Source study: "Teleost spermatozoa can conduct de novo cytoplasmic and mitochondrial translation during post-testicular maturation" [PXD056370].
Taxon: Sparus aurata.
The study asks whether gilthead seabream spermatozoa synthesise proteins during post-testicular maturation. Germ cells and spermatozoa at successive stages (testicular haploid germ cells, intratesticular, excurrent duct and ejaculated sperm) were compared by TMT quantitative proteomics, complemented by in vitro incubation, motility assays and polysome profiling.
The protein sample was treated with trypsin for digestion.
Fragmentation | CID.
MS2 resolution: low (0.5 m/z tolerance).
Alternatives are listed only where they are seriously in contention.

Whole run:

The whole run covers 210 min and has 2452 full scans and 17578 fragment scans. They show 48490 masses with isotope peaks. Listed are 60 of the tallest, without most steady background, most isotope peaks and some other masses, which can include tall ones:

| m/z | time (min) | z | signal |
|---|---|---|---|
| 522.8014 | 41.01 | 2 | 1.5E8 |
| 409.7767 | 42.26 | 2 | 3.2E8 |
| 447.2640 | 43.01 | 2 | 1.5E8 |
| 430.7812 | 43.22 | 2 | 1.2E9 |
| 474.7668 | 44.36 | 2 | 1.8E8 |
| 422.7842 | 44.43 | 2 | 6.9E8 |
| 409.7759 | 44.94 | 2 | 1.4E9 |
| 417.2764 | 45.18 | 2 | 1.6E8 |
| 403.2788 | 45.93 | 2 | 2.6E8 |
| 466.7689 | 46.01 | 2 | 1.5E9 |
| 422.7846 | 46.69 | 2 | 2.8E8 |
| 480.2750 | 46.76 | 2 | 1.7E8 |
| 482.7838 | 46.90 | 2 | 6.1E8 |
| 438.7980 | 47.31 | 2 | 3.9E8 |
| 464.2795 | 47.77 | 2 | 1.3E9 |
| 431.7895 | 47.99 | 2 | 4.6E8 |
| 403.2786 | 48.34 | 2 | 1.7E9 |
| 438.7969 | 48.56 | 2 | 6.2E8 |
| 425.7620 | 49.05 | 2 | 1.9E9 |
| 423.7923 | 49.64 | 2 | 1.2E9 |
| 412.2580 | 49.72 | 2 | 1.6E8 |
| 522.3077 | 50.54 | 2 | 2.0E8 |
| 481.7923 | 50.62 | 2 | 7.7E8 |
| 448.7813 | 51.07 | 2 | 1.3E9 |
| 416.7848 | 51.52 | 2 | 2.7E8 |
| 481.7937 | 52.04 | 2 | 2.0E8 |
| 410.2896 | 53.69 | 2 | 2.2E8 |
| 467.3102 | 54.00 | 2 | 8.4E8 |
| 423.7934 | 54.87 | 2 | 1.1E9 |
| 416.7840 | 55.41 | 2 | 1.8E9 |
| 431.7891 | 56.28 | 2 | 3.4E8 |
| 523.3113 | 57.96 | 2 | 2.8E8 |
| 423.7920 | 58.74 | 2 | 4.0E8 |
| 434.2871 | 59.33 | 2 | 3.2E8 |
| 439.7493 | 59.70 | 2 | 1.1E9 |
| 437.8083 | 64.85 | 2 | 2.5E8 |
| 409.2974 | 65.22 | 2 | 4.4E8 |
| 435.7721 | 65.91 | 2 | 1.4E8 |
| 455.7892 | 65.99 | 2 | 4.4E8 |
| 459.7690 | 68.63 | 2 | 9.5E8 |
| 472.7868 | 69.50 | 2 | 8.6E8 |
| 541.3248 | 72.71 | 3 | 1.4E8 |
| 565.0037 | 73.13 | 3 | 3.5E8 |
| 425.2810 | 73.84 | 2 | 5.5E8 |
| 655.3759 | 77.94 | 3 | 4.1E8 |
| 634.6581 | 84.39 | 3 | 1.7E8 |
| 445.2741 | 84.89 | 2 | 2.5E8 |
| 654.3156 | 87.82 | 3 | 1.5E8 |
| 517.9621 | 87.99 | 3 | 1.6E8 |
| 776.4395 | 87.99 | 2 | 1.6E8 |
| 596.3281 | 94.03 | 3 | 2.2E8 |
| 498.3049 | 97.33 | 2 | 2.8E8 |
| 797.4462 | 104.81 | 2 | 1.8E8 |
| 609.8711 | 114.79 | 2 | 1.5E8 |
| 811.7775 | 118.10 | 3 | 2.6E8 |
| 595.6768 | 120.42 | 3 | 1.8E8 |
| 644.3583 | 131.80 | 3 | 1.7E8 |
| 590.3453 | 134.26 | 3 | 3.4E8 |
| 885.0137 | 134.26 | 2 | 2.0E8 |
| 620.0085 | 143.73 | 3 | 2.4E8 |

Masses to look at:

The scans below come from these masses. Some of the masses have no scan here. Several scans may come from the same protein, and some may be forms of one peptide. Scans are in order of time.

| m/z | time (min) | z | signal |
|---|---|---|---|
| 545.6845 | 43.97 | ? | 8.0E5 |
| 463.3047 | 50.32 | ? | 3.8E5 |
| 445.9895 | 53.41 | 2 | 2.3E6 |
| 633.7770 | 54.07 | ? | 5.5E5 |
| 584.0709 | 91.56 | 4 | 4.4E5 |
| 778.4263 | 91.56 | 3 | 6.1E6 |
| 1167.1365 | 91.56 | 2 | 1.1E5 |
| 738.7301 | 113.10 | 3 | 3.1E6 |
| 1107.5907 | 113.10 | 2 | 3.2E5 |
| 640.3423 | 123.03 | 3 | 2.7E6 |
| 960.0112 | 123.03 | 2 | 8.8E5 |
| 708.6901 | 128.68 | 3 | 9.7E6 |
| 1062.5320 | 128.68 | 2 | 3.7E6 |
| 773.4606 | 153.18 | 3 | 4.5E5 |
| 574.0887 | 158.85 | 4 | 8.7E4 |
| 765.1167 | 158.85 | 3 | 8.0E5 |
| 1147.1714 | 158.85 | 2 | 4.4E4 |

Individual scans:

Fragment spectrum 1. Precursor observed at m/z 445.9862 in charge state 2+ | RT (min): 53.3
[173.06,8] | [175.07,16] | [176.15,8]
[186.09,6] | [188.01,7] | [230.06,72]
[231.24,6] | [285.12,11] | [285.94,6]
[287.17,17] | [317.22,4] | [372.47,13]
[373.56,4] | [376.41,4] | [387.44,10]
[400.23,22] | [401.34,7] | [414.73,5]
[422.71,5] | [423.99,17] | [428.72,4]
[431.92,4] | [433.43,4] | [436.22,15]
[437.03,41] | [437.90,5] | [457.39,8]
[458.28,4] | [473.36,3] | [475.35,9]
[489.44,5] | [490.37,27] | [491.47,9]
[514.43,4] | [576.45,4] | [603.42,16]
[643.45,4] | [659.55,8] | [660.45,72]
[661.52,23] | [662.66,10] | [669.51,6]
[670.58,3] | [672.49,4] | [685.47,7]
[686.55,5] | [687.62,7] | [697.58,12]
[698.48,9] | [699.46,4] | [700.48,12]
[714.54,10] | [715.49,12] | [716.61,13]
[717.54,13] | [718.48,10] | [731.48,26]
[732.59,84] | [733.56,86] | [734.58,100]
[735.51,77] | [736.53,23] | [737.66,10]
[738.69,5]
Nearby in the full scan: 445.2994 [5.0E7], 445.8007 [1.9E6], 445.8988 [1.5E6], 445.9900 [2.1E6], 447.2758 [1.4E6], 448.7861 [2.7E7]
Peaks accounted for: no assignments
Candidate: no confident match

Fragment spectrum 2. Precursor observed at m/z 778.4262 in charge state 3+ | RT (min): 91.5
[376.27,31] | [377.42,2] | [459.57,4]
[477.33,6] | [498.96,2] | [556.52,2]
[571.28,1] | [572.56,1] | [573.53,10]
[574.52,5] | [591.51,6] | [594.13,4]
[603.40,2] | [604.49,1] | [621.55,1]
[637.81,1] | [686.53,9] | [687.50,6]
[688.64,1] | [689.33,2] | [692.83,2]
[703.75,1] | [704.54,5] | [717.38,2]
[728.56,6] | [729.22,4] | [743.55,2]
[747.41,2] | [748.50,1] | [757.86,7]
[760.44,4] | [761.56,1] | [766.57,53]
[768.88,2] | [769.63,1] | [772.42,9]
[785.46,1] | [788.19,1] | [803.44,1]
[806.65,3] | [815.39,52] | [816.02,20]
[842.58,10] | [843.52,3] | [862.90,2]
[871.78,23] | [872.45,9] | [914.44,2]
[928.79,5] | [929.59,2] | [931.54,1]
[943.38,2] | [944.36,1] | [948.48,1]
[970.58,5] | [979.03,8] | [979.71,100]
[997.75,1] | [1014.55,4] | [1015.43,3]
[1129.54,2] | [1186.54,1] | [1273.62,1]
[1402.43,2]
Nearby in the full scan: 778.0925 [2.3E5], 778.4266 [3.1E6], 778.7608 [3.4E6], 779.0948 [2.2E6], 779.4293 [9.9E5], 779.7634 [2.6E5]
Peaks accounted for: [(376.27, "y1"), (377.42, "y1 iso1"), (477.33, "y2"), (573.53, "y3-18"), (591.51, "y3"), (686.53, "y4-18"), (704.54, "y4"), (772.42, "parent-18^3"), (806.65, "b14-18^2"), (815.39, "b14^2"), (842.58, "b6"), (843.52, "b6 iso1"), (871.78, "b15^2"), (970.58, "b17-18^2"), (979.71, "b17^2"), (1014.55, "b8"), (1015.43, "b8 iso1")]
Candidate: (+229.16)-NQVTAVTADGSEQVINTK(+229.16), firm, 99%

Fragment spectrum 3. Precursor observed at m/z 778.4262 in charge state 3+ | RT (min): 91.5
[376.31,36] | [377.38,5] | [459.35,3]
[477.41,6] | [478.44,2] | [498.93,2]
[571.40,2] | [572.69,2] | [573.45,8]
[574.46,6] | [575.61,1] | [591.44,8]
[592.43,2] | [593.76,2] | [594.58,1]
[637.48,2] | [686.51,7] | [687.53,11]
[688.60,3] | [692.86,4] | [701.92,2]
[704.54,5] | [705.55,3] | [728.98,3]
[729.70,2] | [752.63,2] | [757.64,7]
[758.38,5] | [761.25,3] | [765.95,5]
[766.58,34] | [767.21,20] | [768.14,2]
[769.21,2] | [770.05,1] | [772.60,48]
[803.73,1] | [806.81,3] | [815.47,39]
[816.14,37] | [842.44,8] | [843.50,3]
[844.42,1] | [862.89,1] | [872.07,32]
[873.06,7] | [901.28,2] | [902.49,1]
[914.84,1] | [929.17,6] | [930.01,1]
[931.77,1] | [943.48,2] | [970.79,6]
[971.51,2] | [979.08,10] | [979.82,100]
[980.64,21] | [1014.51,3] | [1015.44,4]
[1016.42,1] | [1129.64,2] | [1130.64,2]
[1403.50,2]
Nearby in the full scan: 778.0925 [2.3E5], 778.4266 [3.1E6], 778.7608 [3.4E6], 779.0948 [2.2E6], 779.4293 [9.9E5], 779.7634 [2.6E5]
The same precursor as scan 2 and at about the same time. Shared peaks include that scan's b8, b14^2, b15^2, b17^2, y1, y2, y3 and y4.
Peaks accounted for: [(376.31, "y1"), (377.38, "y1 iso1"), (459.35, "y2-18"), (477.41, "y2"), (478.44, "y2 iso1"), (573.45, "y3-18"), (591.44, "y3"), (592.43, "y3 iso1"), (686.51, "y4-18"), (687.53, "y4-17 or y11-17^2"), (704.54, "y4"), (705.55, "y4 iso1"), (765.95, "b13^2"), (772.60, "parent-18^3"), (815.47, "b14^2"), (842.44, "b6"), (843.50, "b6 iso1"), (872.07, "b15^2"), (929.17, "b16^2"), (970.79, "b17-18^2"), (979.82, "b17^2"), (1014.51, "b8"), (1129.64, "b9")]
Candidate: (+229.16)-NQVTAVTADGSEQVINTK(+229.16), firm, 99%

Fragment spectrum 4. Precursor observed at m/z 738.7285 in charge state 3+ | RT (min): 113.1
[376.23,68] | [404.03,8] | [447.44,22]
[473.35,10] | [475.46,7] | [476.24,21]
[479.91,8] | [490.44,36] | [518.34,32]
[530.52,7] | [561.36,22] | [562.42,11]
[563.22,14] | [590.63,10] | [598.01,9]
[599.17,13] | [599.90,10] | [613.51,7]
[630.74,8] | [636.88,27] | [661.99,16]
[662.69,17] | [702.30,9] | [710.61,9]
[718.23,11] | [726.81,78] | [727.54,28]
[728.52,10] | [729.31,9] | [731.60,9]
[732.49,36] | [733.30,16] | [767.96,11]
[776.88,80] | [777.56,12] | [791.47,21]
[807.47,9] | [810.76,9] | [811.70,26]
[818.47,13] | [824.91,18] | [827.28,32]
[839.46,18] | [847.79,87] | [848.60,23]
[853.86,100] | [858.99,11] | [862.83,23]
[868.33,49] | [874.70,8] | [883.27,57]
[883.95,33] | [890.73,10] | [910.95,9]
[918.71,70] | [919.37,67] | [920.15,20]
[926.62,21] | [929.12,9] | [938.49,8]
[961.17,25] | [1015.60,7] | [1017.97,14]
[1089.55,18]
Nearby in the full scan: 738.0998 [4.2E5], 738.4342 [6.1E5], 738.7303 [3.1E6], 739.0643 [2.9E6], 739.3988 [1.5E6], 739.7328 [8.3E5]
Peaks accounted for: [(376.23, "y1"), (473.35, "y2-17"), (490.44, "y2"), (561.36, "y3"), (562.42, "y3 iso1"), (563.22, "y8^2"), (702.30, "y10^2"), (776.88, "b11^2"), (811.70, "b5"), (827.28, "b12^2"), (926.62, "b6"), (929.12, "y14^2"), (1089.55, "b7")]
Candidate: (+229.16)-QLNLIDYGDQYTANK(+229.16), firm, 99%

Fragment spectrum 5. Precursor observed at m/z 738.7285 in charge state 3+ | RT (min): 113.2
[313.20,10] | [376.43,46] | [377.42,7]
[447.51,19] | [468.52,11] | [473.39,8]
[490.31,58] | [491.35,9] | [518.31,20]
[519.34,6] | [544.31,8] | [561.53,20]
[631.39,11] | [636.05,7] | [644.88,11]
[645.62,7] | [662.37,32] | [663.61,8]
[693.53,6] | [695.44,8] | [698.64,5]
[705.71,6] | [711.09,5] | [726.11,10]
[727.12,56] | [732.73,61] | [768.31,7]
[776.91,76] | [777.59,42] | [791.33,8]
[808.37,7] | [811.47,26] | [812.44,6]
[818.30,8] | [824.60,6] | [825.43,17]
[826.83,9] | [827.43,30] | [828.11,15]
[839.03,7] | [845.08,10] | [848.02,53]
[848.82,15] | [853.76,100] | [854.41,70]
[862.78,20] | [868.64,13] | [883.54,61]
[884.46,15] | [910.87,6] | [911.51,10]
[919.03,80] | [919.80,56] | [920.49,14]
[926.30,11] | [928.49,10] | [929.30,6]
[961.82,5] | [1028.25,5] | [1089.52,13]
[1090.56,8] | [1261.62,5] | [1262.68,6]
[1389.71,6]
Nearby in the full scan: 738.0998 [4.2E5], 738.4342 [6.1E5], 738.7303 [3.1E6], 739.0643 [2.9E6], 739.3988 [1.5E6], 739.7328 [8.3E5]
The same precursor as scan 4 and at about the same time. Shared peaks include that scan's b5, b7, b11^2, b12^2, y1, y2 and y3.
Peaks accounted for: [(376.43, "y1"), (377.42, "y1 iso1"), (490.31, "y2"), (491.35, "y2 iso1"), (544.31, "y3-17"), (561.53, "y3"), (631.39, "b9^2"), (644.88, "y9^2"), (662.37, "y4"), (695.44, "b10^2"), (732.73, "parent-18^3"), (776.91, "b11^2"), (808.37, "y5-17"), (811.47, "b5"), (812.44, "b5 iso1"), (818.30, "b12-18^2"), (825.43, "y5"), (827.43, "b12^2"), (862.78, "b13^2"), (910.87, "b14-18^2"), (1089.52, "b7"), (1090.56, "b7 iso1"), (1261.62, "b9"), (1389.71, "b10")]
Candidate: (+229.16)-QLNLIDYGDQYTANK(+229.16), firm, 99%

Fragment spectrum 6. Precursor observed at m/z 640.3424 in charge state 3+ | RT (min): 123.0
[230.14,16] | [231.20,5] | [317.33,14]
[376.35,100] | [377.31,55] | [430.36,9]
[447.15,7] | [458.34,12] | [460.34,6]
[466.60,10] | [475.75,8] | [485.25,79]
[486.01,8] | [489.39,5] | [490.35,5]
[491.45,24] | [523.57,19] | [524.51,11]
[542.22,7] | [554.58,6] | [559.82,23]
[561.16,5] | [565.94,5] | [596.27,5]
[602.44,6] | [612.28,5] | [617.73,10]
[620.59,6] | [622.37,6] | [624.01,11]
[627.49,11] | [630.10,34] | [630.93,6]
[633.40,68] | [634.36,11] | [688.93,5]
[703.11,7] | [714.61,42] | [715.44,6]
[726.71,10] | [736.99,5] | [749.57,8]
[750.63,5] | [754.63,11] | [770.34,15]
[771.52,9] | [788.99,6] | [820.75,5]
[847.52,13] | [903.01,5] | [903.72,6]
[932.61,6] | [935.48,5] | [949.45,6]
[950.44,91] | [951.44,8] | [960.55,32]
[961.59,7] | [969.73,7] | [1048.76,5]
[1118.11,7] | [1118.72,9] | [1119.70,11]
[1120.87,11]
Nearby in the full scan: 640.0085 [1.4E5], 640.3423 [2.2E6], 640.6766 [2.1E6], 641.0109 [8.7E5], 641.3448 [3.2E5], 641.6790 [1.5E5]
Peaks accounted for: [(376.35, "y1"), (430.36, "a2"), (458.34, "b2"), (475.75, "b6^2"), (485.25, "y6^2"), (491.45, "y2"), (559.82, "b8^2"), (714.61, "b10^2"), (932.61, "b6-18"), (950.44, "b6"), (951.44, "b6 iso1"), (969.73, "y6"), (1118.72, "b8")]
Candidate: (+229.16)-VEDYTLPAYFDK(+229.16), firm, 99%

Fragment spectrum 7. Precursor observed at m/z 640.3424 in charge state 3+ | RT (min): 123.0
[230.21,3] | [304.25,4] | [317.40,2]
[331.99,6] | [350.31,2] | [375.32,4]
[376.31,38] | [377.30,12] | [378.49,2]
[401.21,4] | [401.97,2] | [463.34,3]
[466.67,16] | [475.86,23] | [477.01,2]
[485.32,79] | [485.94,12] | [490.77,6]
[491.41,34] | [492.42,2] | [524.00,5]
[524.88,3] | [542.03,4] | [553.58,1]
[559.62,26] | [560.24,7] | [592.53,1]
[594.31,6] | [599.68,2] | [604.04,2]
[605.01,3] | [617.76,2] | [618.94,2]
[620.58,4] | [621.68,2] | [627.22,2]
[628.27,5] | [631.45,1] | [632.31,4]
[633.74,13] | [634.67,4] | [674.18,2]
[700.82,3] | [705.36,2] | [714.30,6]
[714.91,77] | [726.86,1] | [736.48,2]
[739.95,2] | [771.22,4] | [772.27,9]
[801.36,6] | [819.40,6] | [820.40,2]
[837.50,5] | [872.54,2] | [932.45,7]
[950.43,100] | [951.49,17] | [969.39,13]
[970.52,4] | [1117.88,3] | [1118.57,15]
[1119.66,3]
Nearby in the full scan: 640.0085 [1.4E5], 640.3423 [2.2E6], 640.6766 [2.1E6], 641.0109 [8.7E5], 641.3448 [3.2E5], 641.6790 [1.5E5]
Same precursor as scan 6 and at about the same time. Shared peaks include scan 6's b6^2, b8, b8^2, b10^2, y1, y2, y6 and y6^2.
Peaks accounted for: [(376.31, "y1"), (377.30, "y1 iso1"), (401.21, "y4^2"), (466.67, "b6-18^2"), (475.86, "b6^2"), (485.32, "y6^2"), (491.41, "y2"), (492.42, "y2 iso1"), (542.03, "y7^2"), (559.62, "b8^2"), (632.31, "b9-18^2"), (714.91, "b10^2"), (772.27, "b11^2"), (801.36, "y4"), (819.40, "b5-18"), (820.40, "b5-18 iso1"), (837.50, "b5"), (872.54, "y5"), (932.45, "b6-18"), (950.43, "b6"), (951.49, "b6 iso1"), (969.39, "y6"), (970.52, "y6 iso1"), (1118.57, "b8"), (1119.66, "b8 iso1")]
Candidate: (+229.16)-VEDYTLPAYFDK(+229.16), firm, 99%

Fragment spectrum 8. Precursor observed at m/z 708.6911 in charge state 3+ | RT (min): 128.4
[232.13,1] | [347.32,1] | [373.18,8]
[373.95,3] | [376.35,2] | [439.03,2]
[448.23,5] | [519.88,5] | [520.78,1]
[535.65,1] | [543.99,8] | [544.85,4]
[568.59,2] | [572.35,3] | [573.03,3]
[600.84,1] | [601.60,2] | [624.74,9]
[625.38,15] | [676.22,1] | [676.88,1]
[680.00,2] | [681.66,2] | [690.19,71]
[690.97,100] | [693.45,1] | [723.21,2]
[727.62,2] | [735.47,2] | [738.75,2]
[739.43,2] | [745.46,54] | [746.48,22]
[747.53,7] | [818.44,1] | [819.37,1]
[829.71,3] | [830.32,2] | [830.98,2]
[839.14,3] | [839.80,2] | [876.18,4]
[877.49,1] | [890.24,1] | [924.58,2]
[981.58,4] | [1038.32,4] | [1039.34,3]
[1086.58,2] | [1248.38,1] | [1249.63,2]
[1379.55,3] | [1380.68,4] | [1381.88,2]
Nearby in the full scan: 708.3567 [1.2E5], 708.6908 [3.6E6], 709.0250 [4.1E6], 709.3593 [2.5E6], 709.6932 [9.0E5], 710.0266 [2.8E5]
Peaks accounted for: [(373.18, "y7^2"), (448.23, "y4"), (543.99, "y10^2"), (572.35, "y11^2"), (624.74, "b10^2"), (690.19, "b11^2"), (723.21, "y14^2"), (745.46, "y7"), (746.48, "y7 iso1"), (830.98, "y16^2"), (839.14, "b14^2"), (876.18, "y8"), (924.58, "b6"), (981.58, "b7"), (1038.32, "b8"), (1039.34, "b8 iso1"), (1379.55, "b11")]
Candidate: (+229.16)-SFSEPFGGPLMPSITDGR, firm, 99%

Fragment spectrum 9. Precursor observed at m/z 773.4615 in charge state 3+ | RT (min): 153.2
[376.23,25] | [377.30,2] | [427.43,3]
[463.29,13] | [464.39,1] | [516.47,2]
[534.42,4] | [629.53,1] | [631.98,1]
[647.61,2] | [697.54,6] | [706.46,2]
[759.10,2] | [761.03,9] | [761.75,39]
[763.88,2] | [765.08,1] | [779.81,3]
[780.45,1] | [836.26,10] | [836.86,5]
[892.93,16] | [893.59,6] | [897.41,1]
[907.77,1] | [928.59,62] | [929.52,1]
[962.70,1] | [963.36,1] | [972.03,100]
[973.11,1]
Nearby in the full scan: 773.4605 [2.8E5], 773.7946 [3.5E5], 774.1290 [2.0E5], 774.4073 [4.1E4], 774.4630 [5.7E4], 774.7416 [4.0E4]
Peaks accounted for: [(376.23, "y1"), (377.30, "y1 iso1"), (463.29, "y2"), (464.39, "y2 iso1"), (534.42, "y3"), (697.54, "b11-18^2"), (779.81, "b12^2"), (836.26, "b13^2"), (892.93, "b14^2"), (928.59, "b15^2"), (972.03, "b16^2")]
Candidate: (+229.16)-TLAQLNPETTLFIIASK(+229.16), good, 90%

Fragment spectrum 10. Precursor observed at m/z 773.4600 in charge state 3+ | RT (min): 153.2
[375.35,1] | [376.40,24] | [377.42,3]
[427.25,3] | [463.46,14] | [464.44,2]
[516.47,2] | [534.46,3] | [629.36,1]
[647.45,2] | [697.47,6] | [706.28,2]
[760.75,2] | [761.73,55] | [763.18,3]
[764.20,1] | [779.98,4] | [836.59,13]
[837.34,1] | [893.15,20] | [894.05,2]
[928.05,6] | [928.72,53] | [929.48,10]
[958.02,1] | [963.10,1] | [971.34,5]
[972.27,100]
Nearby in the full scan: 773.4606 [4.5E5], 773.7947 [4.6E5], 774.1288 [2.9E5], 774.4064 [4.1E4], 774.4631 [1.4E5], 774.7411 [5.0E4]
The same precursor as scan 9 and at about the same time. The peaks in common include that scan's b12^2, b13^2, b14^2, b15^2, b16^2, y1, y2 and y3.
Peaks accounted for: [(376.40, "y1"), (377.42, "y1 iso1"), (463.46, "y2"), (464.44, "y2 iso1"), (534.46, "y3"), (697.47, "b11-18^2"), (779.98, "b12^2"), (836.59, "b13^2"), (893.15, "b14^2"), (928.72, "b15^2"), (972.27, "b16^2")]
Candidate: (+229.16)-TLAQLNPETTLFIIASK(+229.16), good, 90%

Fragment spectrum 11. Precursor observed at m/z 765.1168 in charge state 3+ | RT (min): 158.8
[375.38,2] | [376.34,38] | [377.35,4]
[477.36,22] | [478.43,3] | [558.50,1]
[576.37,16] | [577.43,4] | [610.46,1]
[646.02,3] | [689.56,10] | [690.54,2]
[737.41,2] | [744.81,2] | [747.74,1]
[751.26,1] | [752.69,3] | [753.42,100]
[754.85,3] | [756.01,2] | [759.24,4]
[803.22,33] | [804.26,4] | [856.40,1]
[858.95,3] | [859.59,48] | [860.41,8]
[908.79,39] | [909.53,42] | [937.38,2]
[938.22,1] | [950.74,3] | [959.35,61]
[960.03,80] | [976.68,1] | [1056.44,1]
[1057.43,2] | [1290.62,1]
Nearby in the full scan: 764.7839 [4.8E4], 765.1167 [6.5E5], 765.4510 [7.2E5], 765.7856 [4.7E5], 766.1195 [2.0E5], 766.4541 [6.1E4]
Peaks accounted for: [(376.34, "y1"), (377.35, "y1 iso1"), (477.36, "y2"), (478.43, "y2 iso1"), (576.37, "y3"), (577.43, "y3 iso1"), (646.02, "b10^2"), (689.56, "y4"), (690.54, "y4 iso1"), (759.24, "parent-18^3"), (803.22, "b13^2"), (859.59, "b14^2"), (908.79, "b15^2"), (950.74, "b16-18^2"), (960.03, "b16^2")]
Candidate: (+229.16)-IGDVLESIYASNLIVTK(+229.16), good, 90%

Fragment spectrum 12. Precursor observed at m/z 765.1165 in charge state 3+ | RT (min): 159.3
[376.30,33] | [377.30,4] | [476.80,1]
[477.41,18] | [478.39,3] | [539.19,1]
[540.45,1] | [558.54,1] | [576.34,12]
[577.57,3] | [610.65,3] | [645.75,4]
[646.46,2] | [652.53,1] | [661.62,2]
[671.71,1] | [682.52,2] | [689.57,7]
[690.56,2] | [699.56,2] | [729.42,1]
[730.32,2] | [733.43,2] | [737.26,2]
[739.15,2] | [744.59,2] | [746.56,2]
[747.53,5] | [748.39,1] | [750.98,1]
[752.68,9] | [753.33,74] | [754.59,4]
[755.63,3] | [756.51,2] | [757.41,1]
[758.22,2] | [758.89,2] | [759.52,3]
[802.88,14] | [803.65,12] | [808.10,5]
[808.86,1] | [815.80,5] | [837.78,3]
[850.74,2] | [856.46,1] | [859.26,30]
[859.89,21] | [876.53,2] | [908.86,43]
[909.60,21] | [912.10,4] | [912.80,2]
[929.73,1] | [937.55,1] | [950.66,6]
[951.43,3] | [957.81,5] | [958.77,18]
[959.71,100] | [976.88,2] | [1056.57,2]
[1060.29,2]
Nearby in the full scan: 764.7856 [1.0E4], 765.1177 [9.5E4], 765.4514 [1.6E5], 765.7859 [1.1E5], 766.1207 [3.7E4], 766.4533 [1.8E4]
Same precursor as scan 11 and at about the same time. Recurring here: scan 11's b13^2, b14^2, b15^2, b16^2, y1, y2, y3 and y4.
Peaks accounted for: [(376.30, "y1"), (377.30, "y1 iso1"), (477.41, "y2"), (478.39, "y2 iso1"), (576.34, "y3"), (689.57, "y4"), (690.56, "y4 iso1"), (699.56, "a5"), (746.56, "b12^2"), (802.88, "b13^2"), (859.26, "b14^2"), (908.86, "b15^2"), (950.66, "b16-18^2"), (959.71, "b16^2")]
Candidate: (+229.16)-IGDVLESIYASNLIVTK(+229.16), good, 90%

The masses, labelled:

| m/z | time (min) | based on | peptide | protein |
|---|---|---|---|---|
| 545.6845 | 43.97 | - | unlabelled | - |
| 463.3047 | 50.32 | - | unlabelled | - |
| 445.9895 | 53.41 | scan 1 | unlabelled | - |
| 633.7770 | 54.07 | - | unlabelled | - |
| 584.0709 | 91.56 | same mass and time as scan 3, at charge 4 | (+229.16)-NQVTAVTADGSEQVINTK(+229.16) | DLD |
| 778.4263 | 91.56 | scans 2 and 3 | (+229.16)-NQVTAVTADGSEQVINTK(+229.16) | DLD |
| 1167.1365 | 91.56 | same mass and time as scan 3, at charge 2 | (+229.16)-NQVTAVTADGSEQVINTK(+229.16) | DLD |
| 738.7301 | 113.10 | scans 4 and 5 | (+229.16)-QLNLIDYGDQYTANK(+229.16) | NME7 |
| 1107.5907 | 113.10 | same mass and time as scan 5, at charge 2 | (+229.16)-QLNLIDYGDQYTANK(+229.16) | NME7 |
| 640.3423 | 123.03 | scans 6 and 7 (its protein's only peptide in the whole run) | (+229.16)-VEDYTLPAYFDK(+229.16) | COX4I1 (rests on one peptide) |
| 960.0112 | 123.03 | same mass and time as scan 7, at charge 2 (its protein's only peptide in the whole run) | (+229.16)-VEDYTLPAYFDK(+229.16) | COX4I1 (rests on one peptide) |
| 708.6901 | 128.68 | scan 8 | (+229.16)-SFSEPFGGPLMPSITDGR | MLF1 |
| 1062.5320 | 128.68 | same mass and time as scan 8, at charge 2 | (+229.16)-SFSEPFGGPLMPSITDGR | MLF1 |
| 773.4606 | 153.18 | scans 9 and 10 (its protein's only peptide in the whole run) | (+229.16)-TLAQLNPETTLFIIASK(+229.16) | GPI (rests on one peptide) |
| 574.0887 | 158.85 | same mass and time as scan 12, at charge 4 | (+229.16)-IGDVLESIYASNLIVTK(+229.16) | NME7 |
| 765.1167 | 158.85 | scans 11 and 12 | (+229.16)-IGDVLESIYASNLIVTK(+229.16) | NME7 |
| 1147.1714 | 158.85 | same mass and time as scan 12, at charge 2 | (+229.16)-IGDVLESIYASNLIVTK(+229.16) | NME7 |

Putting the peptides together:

- Scans 4, 5, 11 and 12: 2 peptides of Nucleoside diphosphate kinase homolog 7 (NME7, A0A671UZ62). These scans cover residues 85-99 and 119-135 of its 389 residues.